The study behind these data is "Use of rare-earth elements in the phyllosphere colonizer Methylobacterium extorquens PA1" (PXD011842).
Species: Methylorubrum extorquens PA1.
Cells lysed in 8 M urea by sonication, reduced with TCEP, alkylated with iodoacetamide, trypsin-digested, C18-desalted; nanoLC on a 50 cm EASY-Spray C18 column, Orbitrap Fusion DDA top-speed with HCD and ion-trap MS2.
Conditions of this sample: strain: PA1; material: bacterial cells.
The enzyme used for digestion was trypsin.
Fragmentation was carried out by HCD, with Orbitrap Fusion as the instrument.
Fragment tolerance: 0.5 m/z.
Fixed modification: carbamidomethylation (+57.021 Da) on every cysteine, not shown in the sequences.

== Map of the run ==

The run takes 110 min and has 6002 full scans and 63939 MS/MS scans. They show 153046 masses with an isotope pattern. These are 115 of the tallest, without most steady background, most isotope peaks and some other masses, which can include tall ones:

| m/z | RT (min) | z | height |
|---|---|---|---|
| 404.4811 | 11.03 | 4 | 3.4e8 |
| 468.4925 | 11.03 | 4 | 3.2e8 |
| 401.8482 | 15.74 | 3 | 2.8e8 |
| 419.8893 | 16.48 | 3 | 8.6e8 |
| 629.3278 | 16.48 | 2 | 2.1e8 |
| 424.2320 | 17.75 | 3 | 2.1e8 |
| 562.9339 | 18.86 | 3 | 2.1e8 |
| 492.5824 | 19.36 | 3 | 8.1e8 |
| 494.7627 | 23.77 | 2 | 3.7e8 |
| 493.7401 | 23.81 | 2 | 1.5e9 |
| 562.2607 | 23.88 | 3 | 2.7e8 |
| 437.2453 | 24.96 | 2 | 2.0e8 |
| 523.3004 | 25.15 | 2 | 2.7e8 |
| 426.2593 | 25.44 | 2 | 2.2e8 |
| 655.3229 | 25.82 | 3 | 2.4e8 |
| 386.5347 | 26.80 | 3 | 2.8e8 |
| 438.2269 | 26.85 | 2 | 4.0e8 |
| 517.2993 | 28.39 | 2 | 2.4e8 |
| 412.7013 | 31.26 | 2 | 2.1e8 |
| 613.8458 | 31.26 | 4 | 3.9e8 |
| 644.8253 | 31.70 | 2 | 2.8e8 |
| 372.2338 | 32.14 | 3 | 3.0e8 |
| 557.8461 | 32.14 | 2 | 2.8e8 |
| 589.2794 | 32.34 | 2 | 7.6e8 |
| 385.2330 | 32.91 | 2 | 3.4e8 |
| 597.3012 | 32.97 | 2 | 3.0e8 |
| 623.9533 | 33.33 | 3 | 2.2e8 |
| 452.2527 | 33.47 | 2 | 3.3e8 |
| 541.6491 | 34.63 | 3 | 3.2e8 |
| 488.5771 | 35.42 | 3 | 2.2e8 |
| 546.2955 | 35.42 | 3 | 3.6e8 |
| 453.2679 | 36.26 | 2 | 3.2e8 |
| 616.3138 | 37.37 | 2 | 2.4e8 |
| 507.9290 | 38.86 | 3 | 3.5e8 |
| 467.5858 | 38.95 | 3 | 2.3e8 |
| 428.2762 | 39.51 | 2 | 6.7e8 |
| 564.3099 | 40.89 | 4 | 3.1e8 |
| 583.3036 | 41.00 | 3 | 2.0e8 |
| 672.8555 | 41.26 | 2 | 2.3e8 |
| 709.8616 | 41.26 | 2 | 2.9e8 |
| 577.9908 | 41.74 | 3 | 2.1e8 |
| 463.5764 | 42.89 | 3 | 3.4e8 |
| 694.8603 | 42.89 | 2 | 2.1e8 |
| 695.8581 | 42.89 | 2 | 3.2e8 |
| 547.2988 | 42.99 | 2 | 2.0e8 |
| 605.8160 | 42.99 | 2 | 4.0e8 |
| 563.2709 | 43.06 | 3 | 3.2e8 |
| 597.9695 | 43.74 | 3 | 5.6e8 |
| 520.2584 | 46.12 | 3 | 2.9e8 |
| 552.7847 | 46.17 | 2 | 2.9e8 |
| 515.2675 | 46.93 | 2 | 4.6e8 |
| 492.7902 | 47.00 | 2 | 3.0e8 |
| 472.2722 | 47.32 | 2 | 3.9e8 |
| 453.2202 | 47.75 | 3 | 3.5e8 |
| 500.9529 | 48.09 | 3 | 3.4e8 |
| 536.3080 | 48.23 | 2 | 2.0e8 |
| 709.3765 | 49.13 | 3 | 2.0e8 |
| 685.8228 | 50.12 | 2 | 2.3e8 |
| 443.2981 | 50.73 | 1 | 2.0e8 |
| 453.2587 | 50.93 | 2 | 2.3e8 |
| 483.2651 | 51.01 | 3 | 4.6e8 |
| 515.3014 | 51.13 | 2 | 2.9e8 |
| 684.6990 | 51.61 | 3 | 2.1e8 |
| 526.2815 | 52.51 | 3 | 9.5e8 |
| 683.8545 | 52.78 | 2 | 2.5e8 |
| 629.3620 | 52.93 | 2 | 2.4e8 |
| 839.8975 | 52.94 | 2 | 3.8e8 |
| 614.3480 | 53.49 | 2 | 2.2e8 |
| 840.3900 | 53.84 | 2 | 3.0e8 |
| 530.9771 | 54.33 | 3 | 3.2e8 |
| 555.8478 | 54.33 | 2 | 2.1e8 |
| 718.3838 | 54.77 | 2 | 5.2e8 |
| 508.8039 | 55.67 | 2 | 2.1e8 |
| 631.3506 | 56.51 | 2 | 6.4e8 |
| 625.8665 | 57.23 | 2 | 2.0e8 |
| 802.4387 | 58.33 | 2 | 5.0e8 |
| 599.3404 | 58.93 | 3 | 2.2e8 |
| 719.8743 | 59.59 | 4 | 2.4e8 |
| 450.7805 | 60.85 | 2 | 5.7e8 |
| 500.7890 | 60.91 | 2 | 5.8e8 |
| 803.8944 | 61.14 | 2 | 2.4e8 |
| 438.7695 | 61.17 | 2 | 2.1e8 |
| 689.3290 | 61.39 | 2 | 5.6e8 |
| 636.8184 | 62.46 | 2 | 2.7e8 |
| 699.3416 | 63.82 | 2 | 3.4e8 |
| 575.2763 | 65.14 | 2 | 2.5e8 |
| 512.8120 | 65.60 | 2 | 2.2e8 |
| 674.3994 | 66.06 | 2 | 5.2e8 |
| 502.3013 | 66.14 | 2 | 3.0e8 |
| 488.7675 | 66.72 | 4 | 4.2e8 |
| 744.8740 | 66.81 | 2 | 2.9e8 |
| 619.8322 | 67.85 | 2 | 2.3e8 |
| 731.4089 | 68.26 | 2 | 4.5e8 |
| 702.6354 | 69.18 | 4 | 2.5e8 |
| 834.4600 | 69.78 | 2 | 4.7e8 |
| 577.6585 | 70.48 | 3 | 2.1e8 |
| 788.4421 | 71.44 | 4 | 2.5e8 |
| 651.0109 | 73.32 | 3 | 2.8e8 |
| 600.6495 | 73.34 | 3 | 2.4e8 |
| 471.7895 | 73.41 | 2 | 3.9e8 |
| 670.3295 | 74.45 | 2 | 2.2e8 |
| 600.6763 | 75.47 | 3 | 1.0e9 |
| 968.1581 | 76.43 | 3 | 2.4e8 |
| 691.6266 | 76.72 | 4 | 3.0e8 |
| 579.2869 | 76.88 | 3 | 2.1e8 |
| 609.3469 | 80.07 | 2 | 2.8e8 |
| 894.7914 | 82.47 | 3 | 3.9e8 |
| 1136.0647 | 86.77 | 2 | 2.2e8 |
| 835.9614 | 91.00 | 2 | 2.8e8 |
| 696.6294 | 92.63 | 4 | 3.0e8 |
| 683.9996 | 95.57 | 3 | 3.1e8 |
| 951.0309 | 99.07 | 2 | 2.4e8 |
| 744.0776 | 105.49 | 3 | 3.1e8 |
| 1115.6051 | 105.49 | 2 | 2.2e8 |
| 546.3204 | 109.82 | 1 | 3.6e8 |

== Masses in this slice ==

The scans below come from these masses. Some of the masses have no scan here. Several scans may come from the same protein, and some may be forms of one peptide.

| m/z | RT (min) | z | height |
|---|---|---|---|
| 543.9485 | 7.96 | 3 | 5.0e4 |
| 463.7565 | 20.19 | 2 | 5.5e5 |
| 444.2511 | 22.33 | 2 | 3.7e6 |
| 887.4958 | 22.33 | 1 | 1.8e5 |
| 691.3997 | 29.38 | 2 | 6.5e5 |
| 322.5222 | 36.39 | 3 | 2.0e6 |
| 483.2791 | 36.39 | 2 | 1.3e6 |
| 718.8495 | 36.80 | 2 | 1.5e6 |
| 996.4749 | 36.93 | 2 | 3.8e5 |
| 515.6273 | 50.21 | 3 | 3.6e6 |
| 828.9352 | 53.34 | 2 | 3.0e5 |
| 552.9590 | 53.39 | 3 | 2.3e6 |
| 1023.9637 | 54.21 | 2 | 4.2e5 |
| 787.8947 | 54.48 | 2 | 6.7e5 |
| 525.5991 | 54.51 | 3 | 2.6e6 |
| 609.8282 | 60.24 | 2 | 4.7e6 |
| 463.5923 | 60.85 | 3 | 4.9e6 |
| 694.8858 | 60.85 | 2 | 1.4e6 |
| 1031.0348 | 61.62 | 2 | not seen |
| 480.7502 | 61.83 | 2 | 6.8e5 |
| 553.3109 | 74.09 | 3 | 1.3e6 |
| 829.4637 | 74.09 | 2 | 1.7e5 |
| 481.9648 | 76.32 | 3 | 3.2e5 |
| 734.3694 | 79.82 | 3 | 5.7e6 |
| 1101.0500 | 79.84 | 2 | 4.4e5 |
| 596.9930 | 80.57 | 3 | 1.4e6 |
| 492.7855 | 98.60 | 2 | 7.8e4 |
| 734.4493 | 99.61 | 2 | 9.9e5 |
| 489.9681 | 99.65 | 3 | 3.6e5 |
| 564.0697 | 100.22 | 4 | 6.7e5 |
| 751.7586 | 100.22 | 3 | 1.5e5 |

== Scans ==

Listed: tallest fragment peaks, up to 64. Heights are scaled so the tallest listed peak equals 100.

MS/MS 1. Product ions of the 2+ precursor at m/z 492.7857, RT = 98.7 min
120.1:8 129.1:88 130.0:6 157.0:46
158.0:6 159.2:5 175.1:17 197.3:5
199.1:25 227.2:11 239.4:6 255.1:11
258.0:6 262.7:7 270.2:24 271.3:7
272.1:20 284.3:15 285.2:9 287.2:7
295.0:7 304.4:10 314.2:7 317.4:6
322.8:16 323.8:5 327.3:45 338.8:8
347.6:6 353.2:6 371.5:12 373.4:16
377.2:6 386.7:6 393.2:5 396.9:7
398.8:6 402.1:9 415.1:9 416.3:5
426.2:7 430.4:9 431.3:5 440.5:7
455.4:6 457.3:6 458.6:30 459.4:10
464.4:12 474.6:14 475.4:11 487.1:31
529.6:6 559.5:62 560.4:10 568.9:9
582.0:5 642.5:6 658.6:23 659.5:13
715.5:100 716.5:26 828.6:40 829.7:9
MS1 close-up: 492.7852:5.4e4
Ions assigned: y1 = 175.1, y2 = 272.1, y3 = 458.6, y4 = 559.5, y5 = 658.6, y6 = 715.5, y7 = 828.6, y7(2+) = 415.1, b1 = 157.0, b2 = 270.2, b3 = 327.3, b4 = 426.2, a1 = 129.1, y3 isotope = 459.4, y4 isotope = 560.4, y5 isotope = 659.5, y6 isotope = 716.5, y7 isotope = 829.7
ID: [+43.0058]-IIGVTWPR, 90%

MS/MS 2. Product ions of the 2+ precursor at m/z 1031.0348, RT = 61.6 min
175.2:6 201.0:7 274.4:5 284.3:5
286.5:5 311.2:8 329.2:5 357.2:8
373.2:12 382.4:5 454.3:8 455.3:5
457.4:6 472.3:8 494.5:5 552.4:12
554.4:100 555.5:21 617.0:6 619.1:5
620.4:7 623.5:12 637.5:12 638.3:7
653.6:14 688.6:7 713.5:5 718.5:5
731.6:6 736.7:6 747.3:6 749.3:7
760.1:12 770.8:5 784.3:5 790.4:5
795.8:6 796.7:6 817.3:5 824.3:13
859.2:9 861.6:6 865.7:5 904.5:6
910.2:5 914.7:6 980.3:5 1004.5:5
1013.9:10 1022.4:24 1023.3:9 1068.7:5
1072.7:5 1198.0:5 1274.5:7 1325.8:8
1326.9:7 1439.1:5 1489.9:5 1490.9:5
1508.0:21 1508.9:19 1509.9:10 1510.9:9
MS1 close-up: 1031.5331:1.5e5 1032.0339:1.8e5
Ions assigned: y1 = 175.2, y4 = 457.4, y5 = 554.4, y6 = 653.6, y9 = 1068.7, y11 = 1325.8, y13 = 1509.9, y14(2+) = 824.3, b5 = 552.4, b6 = 623.5, b7 = 736.7, b8 = 865.7, b13 = 1508.0, b3-H2O = 284.3, b7-H2O = 718.5, b13-H2O = 1489.9, a3 = 274.4, parent-H2O(2+) = 1022.4, y5 isotope = 555.5, y11 isotope = 1326.9, b13 isotope = 1508.9, y13 isotope = 1510.9
ID: ETALHAIEQTQWVPPQGR, 98%

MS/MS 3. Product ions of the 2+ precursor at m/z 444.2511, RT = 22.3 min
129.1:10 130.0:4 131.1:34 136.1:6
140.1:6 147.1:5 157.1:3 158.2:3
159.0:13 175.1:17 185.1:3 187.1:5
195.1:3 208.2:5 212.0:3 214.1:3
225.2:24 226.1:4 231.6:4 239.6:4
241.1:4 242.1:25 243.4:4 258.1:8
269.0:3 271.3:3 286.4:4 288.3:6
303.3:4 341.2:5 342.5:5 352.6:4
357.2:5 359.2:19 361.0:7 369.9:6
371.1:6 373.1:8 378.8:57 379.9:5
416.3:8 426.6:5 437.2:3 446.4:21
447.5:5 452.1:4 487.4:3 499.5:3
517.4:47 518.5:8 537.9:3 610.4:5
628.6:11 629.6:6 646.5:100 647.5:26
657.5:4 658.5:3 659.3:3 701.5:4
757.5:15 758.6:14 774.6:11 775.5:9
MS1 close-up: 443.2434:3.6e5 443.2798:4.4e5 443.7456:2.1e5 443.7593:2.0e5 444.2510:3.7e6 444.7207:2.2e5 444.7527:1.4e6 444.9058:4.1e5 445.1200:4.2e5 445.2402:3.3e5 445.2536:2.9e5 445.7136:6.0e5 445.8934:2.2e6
Ions assigned: y1 = 175.1, y2 = 288.3, y3 = 359.2, y4 = 446.4, y5 = 517.4, y6 = 646.5, y7 = 774.6, b2 = 242.1, y2-NH3 = 271.3, y6-H2O = 628.6, y7-NH3 = 757.5, y7-H2O(2+) = 378.8, b2-NH3 = 225.2, y4 isotope = 447.5, y5 isotope = 518.5, y6 isotope = 647.5
ID: IQEASALR, 99%

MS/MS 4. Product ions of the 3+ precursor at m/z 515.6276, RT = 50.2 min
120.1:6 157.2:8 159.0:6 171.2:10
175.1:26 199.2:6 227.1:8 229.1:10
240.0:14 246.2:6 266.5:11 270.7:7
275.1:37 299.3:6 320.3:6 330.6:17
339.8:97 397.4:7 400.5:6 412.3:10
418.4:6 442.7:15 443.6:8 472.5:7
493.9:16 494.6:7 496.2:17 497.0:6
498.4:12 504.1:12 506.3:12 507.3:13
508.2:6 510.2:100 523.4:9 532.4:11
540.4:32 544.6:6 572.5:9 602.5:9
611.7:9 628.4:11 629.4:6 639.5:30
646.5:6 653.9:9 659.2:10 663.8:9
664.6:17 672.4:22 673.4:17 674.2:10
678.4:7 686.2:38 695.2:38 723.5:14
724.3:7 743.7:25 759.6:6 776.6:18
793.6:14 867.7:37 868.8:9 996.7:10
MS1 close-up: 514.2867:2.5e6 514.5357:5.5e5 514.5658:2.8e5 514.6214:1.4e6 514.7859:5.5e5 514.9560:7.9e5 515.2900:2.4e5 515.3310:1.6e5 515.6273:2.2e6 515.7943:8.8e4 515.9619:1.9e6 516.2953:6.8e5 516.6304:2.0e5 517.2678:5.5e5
Ions assigned: y1 = 175.1, y3(2+) = 240.0, y4(2+) = 275.1, y5 = 678.4, y5(2+) = 339.8, y6 = 793.6, y6(2+) = 397.4, y12(2+) = 695.2, b3 = 299.3, b4 = 412.3, b5 = 540.4, b5(2+) = 270.7, b6 = 639.5, b6(2+) = 320.3, b8 = 867.7, b9 = 996.7, b12(2+) = 686.2, y1-H2O = 157.2, y4-NH3 = 532.4, y8-H2O(2+) = 494.6, b5-NH3 = 523.4, imm F = 120.1, b8 isotope = 868.8
ID: RAALQVIDEAFRR, 99%

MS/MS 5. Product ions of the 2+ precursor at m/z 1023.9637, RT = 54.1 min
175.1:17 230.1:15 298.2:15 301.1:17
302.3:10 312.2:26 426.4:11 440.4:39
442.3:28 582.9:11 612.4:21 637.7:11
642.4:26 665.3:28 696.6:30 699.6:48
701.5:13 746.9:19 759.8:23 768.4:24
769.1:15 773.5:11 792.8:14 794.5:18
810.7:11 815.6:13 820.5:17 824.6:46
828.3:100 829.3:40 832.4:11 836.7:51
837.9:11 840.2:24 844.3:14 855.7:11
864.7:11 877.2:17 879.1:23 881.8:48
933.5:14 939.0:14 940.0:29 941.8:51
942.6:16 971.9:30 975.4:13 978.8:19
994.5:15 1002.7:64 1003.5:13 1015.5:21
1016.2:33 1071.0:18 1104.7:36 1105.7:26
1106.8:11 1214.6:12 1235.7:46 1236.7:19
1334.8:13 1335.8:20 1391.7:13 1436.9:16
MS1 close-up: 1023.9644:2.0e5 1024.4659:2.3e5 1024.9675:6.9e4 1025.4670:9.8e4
Ions assigned: y1 = 175.1, y2 = 312.2, y3 = 440.4, y5 = 642.4, y6 = 699.6, y7 = 828.3, y8 = 941.8, y9 = 1104.7, y10 = 1235.7, y11 = 1334.8, y14(2+) = 824.6, y16(2+) = 881.8, y17(2+) = 939.0, b7 = 612.4, b9-H2O = 794.5, y7 isotope = 829.3, y8 isotope = 942.6, y9 isotope = 1105.7, y10 isotope = 1236.7
ID: AVDGGPDTVMYLEGSDQHR, 99%

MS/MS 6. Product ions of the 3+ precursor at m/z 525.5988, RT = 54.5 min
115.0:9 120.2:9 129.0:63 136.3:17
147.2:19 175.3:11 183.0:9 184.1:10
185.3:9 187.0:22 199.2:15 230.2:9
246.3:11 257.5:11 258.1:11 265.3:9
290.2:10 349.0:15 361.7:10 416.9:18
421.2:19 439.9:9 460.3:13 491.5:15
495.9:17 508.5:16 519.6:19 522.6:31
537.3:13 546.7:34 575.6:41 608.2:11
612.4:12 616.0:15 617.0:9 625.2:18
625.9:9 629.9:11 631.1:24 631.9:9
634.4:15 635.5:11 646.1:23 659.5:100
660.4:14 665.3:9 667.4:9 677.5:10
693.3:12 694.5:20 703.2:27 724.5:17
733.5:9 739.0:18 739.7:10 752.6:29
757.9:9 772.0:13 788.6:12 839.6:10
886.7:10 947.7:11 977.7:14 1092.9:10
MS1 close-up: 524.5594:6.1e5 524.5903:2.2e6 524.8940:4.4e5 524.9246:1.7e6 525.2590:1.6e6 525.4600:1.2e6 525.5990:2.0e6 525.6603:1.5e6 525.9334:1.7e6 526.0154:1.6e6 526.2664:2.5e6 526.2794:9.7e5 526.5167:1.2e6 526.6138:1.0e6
Ions assigned: y1 = 147.2, y2 = 246.3, y8 = 977.7, y9(2+) = 546.7, y11(2+) = 631.1, y12(2+) = 659.5, y14(2+) = 752.6, b2 = 129.0, b3 = 258.1, b13(2+) = 665.3, imm F = 120.2
ID: AGEGPADAFRLDEVK, 99%

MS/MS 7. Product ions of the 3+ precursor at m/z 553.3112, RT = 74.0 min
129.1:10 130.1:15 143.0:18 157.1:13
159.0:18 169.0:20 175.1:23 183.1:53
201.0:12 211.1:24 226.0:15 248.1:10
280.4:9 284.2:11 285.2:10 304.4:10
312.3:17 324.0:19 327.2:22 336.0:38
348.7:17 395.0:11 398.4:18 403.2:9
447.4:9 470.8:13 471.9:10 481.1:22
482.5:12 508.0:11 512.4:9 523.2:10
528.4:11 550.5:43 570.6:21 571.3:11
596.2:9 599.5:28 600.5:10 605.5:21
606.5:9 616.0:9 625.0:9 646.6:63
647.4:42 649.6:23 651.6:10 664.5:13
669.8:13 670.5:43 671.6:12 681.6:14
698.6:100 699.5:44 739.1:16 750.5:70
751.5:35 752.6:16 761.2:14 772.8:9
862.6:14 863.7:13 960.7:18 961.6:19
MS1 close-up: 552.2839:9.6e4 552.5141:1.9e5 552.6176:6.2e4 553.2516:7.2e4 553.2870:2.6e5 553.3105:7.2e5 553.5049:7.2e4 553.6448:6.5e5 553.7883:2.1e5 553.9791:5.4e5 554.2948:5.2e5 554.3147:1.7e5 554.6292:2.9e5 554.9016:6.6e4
Ions assigned: y2 = 304.4, y3 = 403.2, y4 = 550.5, y5 = 649.6, y6 = 750.5, y8 = 960.7, y8(2+) = 481.1, b5 = 599.5, b6 = 698.6, b7(2+) = 398.4, a6 = 670.5, b5 isotope = 600.5, b6 isotope = 699.5, y6 isotope = 751.5
ID: QRAWGVPITVFVER, 99%

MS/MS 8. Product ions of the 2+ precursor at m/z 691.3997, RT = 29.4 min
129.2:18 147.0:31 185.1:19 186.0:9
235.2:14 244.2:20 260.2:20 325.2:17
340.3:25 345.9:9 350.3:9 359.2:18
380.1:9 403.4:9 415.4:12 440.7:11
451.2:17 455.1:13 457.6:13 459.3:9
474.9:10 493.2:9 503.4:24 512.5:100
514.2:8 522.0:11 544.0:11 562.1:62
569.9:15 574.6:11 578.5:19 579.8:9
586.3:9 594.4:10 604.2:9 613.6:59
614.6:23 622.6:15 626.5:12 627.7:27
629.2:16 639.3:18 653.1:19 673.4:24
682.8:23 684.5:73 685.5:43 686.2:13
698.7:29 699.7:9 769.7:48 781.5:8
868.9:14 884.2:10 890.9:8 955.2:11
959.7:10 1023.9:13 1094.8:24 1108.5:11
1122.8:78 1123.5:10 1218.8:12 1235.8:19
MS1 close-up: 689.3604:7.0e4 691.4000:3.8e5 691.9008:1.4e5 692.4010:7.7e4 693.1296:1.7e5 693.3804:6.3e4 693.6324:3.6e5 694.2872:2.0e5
Ions assigned: y1 = 147.0, y2 = 260.2, y3 = 359.2, y6 = 698.7, y7 = 769.7, y8 = 868.9, b2 = 244.2, b4 = 415.4, b5 = 514.2, b6 = 613.6, b7 = 684.5, b8 = 781.5, b10(2+) = 512.5, b11 = 1122.8, b11(2+) = 562.1, b12 = 1235.8, y1-H2O = 129.2, b12-NH3 = 1218.8, parent-H2O(2+) = 682.8, b6 isotope = 614.6, y6 isotope = 699.7
ID: SRGNVVAPQNVIK, 99%

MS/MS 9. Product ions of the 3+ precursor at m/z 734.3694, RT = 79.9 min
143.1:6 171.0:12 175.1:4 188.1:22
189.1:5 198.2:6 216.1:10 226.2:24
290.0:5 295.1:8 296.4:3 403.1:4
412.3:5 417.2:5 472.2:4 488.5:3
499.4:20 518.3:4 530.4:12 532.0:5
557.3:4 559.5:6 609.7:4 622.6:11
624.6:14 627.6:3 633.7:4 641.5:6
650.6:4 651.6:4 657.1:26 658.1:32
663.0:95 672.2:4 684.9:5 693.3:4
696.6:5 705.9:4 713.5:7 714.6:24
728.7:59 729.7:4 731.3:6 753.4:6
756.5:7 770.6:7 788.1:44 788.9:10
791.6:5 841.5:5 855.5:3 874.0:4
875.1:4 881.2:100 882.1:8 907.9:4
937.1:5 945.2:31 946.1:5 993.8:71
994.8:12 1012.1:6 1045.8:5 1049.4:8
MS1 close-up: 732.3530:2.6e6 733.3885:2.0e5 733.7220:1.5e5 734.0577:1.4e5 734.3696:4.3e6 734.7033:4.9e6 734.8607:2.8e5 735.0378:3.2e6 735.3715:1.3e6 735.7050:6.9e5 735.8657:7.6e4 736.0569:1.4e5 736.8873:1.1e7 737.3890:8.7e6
Ions assigned: y1 = 175.1, y5 = 530.4, y8 = 841.5, y9(2+) = 499.4, y11(2+) = 622.6, y12(2+) = 658.1, y13(2+) = 714.6, y14(2+) = 788.1, y15(2+) = 881.2, y16(2+) = 945.2, y17(2+) = 993.8, y17(3+) = 663.0, b2 = 216.1, y16-H2O(3+) = 624.6, b3-H2O = 295.1, a2 = 188.1, parent-H2O(3+) = 728.7
ID: NTPQWFIAMDRPVDALGNR, 99%

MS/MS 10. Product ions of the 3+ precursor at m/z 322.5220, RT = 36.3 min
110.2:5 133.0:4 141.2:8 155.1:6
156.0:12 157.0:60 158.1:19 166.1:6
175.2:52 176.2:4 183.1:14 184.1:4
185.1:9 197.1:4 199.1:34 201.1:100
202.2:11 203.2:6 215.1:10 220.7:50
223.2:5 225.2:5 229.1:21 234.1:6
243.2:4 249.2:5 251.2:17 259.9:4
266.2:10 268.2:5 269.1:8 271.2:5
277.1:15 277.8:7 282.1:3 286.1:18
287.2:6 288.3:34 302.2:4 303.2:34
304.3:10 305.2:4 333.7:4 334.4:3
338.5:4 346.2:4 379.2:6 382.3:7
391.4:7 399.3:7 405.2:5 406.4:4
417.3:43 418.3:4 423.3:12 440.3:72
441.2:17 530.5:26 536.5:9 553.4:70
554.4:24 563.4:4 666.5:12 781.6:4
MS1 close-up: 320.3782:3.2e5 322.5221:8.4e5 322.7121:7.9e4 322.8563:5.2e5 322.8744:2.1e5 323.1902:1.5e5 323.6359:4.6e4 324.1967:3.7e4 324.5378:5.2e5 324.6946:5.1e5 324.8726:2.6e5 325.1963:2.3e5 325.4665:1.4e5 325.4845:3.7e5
Ions assigned: y1 = 175.2, y2 = 303.2, y3 = 440.3, y3(2+) = 220.7, y4 = 553.4, y4(2+) = 277.1, y5 = 666.5, y6 = 781.6, y6(2+) = 391.4, y2-NH3 = 286.1, y3-NH3 = 423.3, b2 or y4(3+) = 185.1, imm H = 110.2, y3 isotope = 441.2, y4 isotope = 554.4
ID: ALDILHQR, 99%

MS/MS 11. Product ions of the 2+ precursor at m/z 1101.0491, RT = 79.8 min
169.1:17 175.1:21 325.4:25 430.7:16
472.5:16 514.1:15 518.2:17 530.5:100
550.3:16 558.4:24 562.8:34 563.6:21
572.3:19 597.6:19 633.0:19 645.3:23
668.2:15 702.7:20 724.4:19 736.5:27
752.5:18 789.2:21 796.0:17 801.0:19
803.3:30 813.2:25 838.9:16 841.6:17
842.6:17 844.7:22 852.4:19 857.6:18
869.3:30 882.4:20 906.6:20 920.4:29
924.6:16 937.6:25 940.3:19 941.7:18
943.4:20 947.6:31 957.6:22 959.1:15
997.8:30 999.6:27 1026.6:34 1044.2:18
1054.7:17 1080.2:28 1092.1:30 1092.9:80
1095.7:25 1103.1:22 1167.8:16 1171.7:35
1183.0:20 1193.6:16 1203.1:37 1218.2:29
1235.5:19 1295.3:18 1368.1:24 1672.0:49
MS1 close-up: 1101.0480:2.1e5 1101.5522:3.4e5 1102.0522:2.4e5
The same neutral mass as scan 9, at another charge and at about the same time. The peaks in common include that scan's y1, y5 and y8.
Ions assigned: y1 = 175.1, y5 = 530.5, y6 = 645.3, y8 = 841.6, y9 = 997.8, y18(2+) = 1044.2, b14 = 1672.0, y10-NH3 = 1095.7, b8-NH3 = 941.7, parent-H2O(2+) = 1092.1
ID: NTPQWFIAMDRPVDALGNR, 90%

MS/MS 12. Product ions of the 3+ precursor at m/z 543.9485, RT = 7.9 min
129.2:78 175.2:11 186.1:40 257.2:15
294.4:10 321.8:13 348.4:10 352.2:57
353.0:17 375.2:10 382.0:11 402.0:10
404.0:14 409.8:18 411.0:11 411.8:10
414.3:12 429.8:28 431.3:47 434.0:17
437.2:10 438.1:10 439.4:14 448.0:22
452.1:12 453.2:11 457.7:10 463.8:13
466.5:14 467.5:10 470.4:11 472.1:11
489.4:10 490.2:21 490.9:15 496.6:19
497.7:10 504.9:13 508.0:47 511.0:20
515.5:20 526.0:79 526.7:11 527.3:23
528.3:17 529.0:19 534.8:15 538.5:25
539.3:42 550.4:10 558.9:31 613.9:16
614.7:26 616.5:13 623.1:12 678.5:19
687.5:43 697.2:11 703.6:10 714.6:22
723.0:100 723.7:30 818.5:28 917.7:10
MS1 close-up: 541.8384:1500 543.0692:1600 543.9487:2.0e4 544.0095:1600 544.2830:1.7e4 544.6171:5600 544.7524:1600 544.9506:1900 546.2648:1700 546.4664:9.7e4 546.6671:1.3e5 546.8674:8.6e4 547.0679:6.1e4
Ions assigned: y1 = 175.2, y4 = 431.3, y6 = 616.5, y7 = 703.6, y7(2+) = 352.2, y8 = 818.5, y8(2+) = 409.8, y9 = 917.7, y11(2+) = 558.9, y12(2+) = 623.1, y13(2+) = 687.5, y14(2+) = 723.0, b2 = 186.1, b3 = 257.2, b3(2+) = 129.2, b6(2+) = 321.8, b10(2+) = 508.0
ID: GKAEQQAVDSGKGQAR, 99%

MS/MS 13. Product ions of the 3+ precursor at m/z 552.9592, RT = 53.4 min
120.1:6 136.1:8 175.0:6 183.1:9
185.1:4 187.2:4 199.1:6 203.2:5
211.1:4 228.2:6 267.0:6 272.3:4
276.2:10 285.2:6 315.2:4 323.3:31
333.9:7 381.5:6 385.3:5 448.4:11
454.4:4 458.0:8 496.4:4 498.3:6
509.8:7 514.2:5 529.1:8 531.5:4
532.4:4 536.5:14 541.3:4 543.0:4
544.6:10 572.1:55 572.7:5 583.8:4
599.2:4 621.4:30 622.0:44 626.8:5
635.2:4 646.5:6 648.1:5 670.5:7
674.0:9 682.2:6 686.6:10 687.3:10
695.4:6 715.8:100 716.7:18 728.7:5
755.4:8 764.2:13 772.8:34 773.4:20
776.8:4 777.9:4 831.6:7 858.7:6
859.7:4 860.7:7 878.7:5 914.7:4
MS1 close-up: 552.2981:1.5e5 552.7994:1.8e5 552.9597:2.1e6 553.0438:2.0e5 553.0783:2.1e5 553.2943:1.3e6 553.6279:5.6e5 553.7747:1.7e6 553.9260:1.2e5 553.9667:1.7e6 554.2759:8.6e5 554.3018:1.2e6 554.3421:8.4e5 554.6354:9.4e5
Ions assigned: y1 = 175.0, y5 = 646.5, y9(2+) = 536.5, y10(2+) = 572.1, y11(2+) = 621.4, y12(2+) = 686.6, y13(2+) = 715.8, y14(2+) = 772.8, b2 = 228.2, b3 = 285.2, b2-NH3 = 211.1
ID: INGMVAGRPDWVVSR, 99%

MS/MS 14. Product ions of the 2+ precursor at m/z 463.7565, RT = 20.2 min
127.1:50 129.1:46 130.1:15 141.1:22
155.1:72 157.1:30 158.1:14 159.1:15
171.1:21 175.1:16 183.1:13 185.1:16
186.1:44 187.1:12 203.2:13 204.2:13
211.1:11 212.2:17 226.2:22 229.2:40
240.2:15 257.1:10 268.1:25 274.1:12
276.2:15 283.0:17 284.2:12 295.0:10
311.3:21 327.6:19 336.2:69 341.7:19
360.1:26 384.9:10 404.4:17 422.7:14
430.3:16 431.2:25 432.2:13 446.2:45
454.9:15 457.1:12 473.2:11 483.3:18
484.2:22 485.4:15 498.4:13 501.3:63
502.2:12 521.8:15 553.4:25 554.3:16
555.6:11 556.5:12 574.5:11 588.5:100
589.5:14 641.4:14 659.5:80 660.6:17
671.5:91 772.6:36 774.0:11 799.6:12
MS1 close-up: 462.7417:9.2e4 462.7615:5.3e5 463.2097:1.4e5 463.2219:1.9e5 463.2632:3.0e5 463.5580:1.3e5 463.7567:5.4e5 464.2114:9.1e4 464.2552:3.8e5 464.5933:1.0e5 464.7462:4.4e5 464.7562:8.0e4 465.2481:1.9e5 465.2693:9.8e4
Ions assigned: y1 = 175.1, y2 = 276.2, y3 = 404.4, y4 = 501.3, y5 = 588.5, y6 = 659.5, y7 = 772.6, b2 = 155.1, b3 = 268.1, y1-H2O = 157.1, a2 = 127.1, a3 = 240.2, parent-H2O(2+) = 454.9, y4 isotope = 502.2, y5 isotope = 589.5, y6 isotope = 660.6
ID: GPLASPQTR, 99%

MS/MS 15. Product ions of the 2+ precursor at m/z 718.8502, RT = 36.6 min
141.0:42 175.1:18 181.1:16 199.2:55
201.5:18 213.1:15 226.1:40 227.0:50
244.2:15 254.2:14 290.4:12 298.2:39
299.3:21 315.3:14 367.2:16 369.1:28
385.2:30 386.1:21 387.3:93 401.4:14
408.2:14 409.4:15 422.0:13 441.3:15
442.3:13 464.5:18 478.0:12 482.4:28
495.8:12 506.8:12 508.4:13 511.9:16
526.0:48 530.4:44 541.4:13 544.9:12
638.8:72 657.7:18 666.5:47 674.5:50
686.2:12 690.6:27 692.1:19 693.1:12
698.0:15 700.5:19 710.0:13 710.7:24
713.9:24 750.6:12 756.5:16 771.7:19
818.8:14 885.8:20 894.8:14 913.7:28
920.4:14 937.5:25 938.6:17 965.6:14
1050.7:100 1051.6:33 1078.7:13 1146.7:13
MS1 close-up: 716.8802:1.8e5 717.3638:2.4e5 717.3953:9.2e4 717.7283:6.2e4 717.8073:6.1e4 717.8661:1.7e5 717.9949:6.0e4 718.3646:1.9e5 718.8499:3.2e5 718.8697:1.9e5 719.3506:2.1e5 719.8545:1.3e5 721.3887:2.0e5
Ions assigned: y3 = 290.4, y4 = 387.3, y6(2+) = 298.2, y7 = 666.5, b6 = 771.7, b8 = 913.7, b9 = 1050.7, b9(2+) = 526.0, b12(2+) or y12-H2O(2+) = 674.5, parent-H2O(2+) = 710.0, b9 isotope = 1051.6
ID: ALREWDAAHPEAA, 98%

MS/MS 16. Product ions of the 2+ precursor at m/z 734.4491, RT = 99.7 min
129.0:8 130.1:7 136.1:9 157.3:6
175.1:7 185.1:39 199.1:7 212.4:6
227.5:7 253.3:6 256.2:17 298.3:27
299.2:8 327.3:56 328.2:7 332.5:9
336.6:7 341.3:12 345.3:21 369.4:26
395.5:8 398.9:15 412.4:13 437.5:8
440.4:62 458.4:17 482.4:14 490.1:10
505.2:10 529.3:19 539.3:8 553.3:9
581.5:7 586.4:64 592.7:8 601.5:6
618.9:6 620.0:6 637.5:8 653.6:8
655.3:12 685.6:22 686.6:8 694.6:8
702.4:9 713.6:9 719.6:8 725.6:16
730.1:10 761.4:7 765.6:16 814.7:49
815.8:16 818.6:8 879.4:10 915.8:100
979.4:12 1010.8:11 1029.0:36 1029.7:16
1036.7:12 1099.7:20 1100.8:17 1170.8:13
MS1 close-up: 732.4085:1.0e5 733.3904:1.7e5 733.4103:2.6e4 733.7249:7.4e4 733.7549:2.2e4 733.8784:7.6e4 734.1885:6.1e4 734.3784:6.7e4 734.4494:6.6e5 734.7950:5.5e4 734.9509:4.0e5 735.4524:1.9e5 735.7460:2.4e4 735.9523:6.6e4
Ions assigned: y1 = 175.1, y3 = 345.3, y4 = 458.4, y5 = 529.3, y6 = 586.4, y7 = 685.6, y8 = 814.7, y9 = 915.8, y10 = 1029.0, y11 = 1099.7, y12 = 1170.8, b2 = 185.1, b3 = 298.3, b4 = 369.4, b5 = 440.4, b6 = 553.3, b11 = 1010.8, y3-H2O = 327.3, b8-H2O = 765.6, a4 = 341.3, a5 = 412.4, parent-H2O(2+) = 725.6, y7 isotope = 686.6, y8 isotope = 815.8, y11 isotope = 1100.8
ID: ALIAALTEVGALVAR, 99%

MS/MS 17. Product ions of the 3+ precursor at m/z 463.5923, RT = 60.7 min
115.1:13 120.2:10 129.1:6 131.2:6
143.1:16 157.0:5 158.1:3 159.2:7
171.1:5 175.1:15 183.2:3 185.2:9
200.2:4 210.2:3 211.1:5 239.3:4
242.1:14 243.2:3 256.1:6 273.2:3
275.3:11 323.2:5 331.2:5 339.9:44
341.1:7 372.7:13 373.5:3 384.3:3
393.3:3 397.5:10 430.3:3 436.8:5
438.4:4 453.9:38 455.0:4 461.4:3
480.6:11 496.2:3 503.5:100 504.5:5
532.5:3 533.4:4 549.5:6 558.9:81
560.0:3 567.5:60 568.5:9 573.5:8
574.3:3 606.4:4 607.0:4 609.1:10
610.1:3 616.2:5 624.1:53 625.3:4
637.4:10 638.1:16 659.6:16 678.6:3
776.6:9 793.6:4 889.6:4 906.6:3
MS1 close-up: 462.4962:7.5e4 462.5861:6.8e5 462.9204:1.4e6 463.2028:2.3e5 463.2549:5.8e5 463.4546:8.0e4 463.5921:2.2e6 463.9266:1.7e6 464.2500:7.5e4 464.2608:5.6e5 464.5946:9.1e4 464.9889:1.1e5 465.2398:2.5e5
Against scan 4, this peptide measures about 156.11 Da lighter. Shared peaks include scan 4's y1, y4(2+), y5(2+) and y6(2+). Moved by the same mass, divided by the ion's charge: that scan's b3 to 143.1 (b2 here), b4 to 256.1 (b3 here), b5 to 384.3 (b4 here), b6(2+) to 242.1 (b5(2+) here).
Ions assigned: y1 = 175.1, y2 = 331.2, y4(2+) = 275.3, y5(2+) = 339.9, y6(2+) = 397.5, y7(2+) = 453.9, y8(2+) = 503.5, y9(2+) = 567.5, y10(2+) = 624.1, y11(2+) = 659.6, b2 = 143.1, b3 = 256.1, b4 = 384.3, b5(2+) = 242.1, y9-H2O(3+) = 372.7, a2 = 115.1, imm F = 120.2
ID: AALQVIDEAFRR, 99%

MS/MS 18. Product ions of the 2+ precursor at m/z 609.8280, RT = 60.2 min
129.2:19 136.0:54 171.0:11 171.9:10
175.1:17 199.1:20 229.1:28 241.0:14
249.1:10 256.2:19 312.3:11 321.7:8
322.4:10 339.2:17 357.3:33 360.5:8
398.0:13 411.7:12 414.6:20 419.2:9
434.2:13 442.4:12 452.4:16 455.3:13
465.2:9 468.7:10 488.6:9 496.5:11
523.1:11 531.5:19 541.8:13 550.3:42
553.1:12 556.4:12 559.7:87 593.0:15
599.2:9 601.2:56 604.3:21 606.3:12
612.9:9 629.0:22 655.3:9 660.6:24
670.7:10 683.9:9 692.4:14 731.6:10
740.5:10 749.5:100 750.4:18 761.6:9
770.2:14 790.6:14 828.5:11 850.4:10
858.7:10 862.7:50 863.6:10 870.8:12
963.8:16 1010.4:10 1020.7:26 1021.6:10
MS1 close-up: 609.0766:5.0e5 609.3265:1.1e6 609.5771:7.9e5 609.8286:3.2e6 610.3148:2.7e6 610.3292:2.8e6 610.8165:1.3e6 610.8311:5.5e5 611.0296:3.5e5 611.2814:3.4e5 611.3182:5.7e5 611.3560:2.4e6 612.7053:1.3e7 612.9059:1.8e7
Ions assigned: y1 = 175.1, y4 = 488.6, y6 = 692.4, y7 = 749.5, y8 = 862.7, y9 = 963.8, y10 = 1020.7, y11(2+) = 559.7, b2 = 199.1, b3 = 256.2, b4 = 357.3, b8 = 731.6, b4-H2O = 339.2, b5-H2O = 452.4, a5 = 442.4, parent-H2O(2+) = 601.2, y7 isotope = 750.4, y8 isotope = 863.6, y10 isotope = 1021.6
ID: TPGTIGGFELAR, 99%

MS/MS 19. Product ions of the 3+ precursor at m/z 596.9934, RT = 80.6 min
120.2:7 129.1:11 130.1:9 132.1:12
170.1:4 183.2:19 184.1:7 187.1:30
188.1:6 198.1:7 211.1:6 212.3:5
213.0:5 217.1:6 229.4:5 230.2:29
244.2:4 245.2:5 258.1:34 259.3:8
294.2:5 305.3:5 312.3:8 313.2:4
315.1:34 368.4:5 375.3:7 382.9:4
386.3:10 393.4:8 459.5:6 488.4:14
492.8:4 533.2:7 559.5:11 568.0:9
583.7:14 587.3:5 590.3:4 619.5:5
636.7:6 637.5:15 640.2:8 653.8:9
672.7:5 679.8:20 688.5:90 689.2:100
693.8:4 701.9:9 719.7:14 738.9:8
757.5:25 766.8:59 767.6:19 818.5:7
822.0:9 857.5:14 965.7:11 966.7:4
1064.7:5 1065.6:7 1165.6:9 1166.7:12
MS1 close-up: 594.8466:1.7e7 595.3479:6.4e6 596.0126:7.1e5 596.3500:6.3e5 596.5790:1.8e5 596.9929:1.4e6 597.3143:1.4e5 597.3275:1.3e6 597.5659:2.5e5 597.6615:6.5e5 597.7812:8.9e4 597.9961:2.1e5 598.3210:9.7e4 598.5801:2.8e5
Ions assigned: y3 = 305.3, y5 = 590.3, y7 = 818.5, y8 = 965.7, y9 = 1064.7, y10 = 1165.6, y10(2+) = 583.7, y11(2+) = 640.2, y12(2+) = 688.5, y14(2+) = 766.8, b2 = 258.1, b3 = 315.1, b15(2+) = 822.0, y1-H2O = 129.1, y2-NH3 = 187.1, y14-H2O(2+) = 757.5, a2 = 230.2, a4 = 386.3, imm F = 120.2, y8 isotope = 966.7
ID: AWGVPITVFVERETGK, 99%

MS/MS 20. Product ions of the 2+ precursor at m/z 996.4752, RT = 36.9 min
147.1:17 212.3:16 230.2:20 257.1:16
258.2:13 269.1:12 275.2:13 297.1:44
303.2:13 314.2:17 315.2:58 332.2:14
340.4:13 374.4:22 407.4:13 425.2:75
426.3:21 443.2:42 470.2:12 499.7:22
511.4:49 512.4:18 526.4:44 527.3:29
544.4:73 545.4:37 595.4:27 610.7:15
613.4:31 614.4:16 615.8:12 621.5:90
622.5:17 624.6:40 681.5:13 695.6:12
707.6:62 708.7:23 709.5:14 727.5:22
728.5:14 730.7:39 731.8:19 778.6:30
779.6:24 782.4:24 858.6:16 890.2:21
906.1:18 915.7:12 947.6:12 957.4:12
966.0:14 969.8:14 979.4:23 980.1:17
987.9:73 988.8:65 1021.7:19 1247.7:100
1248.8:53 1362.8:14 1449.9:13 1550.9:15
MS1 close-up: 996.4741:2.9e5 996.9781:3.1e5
Ions assigned: nothing assigned
ID: no peptide assigned

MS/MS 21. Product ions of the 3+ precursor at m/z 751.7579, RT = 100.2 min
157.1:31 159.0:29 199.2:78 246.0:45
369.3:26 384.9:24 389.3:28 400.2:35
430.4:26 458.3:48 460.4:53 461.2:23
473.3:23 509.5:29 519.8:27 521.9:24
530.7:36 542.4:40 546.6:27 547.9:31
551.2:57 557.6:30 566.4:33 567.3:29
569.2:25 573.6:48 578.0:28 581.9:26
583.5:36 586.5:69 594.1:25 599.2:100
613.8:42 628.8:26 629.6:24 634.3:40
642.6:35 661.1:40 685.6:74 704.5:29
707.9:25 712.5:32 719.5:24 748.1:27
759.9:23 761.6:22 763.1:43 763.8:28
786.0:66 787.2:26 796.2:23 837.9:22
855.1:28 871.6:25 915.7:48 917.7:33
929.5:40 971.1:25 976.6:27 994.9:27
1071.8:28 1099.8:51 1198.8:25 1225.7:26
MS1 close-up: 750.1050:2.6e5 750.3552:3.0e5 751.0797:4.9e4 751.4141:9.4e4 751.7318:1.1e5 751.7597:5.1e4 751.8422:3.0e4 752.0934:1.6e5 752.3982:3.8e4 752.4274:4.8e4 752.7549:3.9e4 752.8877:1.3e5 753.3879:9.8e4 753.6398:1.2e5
Relative to scan 16, the neutral mass is about 785.37 Da heavier. Shared peaks include scan 16's y4, y6, y7, y9 and y11. Moved by the same mass: scan 16's b5 to 1225.7 (b13 here).
Ions assigned: y2 = 246.0, y4 = 458.3, y6 = 586.5, y7 = 685.6, y9 = 915.7, y11 = 1099.8, y13(2+) = 642.6, b5 = 473.3, b11(2+) = 542.4, b12(2+) = 578.0, b13 = 1225.7, b13(2+) = 613.8
ID: GDKGDANKALIAALTEVGALVAR, 99%

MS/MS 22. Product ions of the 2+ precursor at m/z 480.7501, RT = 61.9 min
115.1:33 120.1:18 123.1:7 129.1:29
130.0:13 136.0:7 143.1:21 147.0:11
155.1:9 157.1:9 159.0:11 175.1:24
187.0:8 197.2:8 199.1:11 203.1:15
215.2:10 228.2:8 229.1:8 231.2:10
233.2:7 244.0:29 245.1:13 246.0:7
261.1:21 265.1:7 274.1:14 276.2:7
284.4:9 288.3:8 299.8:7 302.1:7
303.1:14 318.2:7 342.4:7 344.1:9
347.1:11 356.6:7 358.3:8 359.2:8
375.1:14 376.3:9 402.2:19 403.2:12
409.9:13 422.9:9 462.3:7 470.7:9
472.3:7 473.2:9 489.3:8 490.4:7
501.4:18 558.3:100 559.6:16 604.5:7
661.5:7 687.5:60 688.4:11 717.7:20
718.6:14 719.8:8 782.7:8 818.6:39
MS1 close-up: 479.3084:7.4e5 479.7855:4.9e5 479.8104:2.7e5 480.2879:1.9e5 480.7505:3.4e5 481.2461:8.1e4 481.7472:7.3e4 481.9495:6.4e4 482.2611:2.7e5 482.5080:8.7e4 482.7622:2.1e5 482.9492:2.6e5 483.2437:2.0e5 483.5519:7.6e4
Ions assigned: y1 = 175.1, y3 = 359.2, y6 = 687.5, y7 = 818.6, y7(2+) = 409.9, b2 = 143.1, b3 = 274.1, b4 = 402.2, b5 = 473.2, y2-H2O = 228.2, y2-NH3 = 229.1, a2 = 115.1, y6 isotope = 688.4
ID: AAMQAELAR, 95%

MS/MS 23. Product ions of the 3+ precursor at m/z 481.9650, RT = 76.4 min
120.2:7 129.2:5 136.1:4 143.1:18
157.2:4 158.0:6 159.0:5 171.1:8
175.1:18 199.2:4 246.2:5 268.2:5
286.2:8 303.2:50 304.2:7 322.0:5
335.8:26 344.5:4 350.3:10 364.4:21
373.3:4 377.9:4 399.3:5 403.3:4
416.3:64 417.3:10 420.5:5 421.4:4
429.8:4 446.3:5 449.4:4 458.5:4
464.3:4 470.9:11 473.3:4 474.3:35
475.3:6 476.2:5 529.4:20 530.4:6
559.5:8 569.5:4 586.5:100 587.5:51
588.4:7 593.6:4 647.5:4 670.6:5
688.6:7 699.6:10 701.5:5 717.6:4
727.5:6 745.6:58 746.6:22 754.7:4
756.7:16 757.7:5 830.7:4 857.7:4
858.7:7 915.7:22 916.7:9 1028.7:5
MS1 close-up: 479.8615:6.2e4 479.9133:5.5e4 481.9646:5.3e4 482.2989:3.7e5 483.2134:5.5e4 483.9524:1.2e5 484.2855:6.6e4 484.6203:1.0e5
Ions assigned: y1 = 175.1, y2 = 246.2, y3 = 303.2, y4 = 416.3, y5 = 529.4, y6 = 586.5, y7 = 699.6, y7(2+) = 350.3, y8 = 756.7, y9 = 857.7, b3 = 403.3, b4 = 474.3, b6 = 688.6, b7 = 745.6, b7(2+) = 373.3, b8 = 858.7, b9 = 915.7, b9(2+) = 458.5, b10 = 1028.7, y1-H2O = 157.2, y4-NH3 = 399.3, b6-H2O = 670.6, b6-H2O(2+) = 335.8, b7-H2O = 727.5, b7-H2O(2+) = 364.4, a5 = 559.5, imm F = 120.2, y4 isotope = 417.3, b4 isotope = 475.3, y5 isotope = 530.4, b7 isotope = 746.6, y8 isotope = 757.7, b9 isotope = 916.7
ID: RVFALTGLGLLGAR, 99%

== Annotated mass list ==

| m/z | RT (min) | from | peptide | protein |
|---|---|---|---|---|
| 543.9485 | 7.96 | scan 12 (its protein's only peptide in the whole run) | GKAEQQAVDSGKGQAR | Tetratricopeptide repeat protein (A0AAX3WJ57) (rests on one peptide) |
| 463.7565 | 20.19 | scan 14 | GPLASPQTR | Putative glycosyl transferase (A0A2N9ATD6) |
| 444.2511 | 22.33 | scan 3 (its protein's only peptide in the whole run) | IQEASALR | Lysozyme inhibitor LprI N-terminal domain-containing protein (A0A1S1P1E2) (rests on one peptide) |
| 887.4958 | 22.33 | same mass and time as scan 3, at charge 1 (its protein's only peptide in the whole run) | IQEASALR | Lysozyme inhibitor LprI N-terminal domain-containing protein (A0A1S1P1E2) (rests on one peptide) |
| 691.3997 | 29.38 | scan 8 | SRGNVVAPQNVIK | ileS |
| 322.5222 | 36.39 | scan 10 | ALDILHQR | Response regulator (A0A1S1P3W7) |
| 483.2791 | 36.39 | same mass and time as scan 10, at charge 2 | ALDILHQR | Response regulator (A0A1S1P3W7) |
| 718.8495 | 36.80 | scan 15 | ALREWDAAHPEAA | ileS |
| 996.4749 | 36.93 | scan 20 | no label | - |
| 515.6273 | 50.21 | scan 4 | RAALQVIDEAFRR | ileS |
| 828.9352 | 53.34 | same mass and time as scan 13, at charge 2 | INGMVAGRPDWVVSR | ileS |
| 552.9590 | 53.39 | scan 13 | INGMVAGRPDWVVSR | ileS |
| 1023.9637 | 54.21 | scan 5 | AVDGGPDTVMYLEGSDQHR | ileS |
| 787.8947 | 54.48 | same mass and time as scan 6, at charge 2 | AGEGPADAFRLDEVK | ileS |
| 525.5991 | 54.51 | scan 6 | AGEGPADAFRLDEVK | ileS |
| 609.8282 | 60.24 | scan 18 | TPGTIGGFELAR | Response regulator (A0A1S1P3W7) |
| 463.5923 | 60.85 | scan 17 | AALQVIDEAFRR | ileS |
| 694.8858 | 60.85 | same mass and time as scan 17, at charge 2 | AALQVIDEAFRR | ileS |
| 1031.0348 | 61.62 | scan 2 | ETALHAIEQTQWVPPQGR | ileS |
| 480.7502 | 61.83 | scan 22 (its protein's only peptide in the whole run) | AAMQAELAR | diguanylate cyclase (A0A1S1P4Q0) (rests on one peptide) |
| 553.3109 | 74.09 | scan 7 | QRAWGVPITVFVER | ileS |
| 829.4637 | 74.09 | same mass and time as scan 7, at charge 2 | QRAWGVPITVFVER | ileS |
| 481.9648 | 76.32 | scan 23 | RVFALTGLGLLGAR | Putative glycosyl transferase (A0A2N9ATD6) |
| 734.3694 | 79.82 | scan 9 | NTPQWFIAMDRPVDALGNR | ileS |
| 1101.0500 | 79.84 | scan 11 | NTPQWFIAMDRPVDALGNR | ileS |
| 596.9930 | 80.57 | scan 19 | AWGVPITVFVERETGK | ileS |
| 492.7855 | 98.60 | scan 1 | [+43.0058]-IIGVTWPR | Response regulator (A0A1S1P3W7) |
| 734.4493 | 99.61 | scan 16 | ALIAALTEVGALVAR | ileS |
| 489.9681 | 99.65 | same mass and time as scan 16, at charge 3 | ALIAALTEVGALVAR | ileS |
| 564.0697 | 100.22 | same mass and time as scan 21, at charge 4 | GDKGDANKALIAALTEVGALVAR | ileS |
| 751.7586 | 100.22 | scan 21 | GDKGDANKALIAALTEVGALVAR | ileS |

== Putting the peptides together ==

- Scans 1, 10 and 18: 3 peptides of Response regulator (BK022_16860, A0A1S1P3W7, Methylorubrum extorquens). These scans cover residues 46-53 and 66-85 of its 134 residues.
- Scans 2, 4, 5, 6, 7, 8, 9, 11, 13, 15, 16, 17, 19 and 21: 13 peptides of Isoleucine--tRNA ligase (ileS, A0A2N9AS43, Methylorubrum extorquens). These scans cover residues 411-433, 454-472, 476-493, 496-528, 606-624, 663-675, 802-814, 925-939 and 979-991 of its 991 residues.
- Scans 14 and 23: 2 peptides of Putative glycosyl transferase (TK0001_3961, A0A2N9ATD6, Methylorubrum extorquens). These scans cover residues 124-137 and 155-163 of its 389 residues.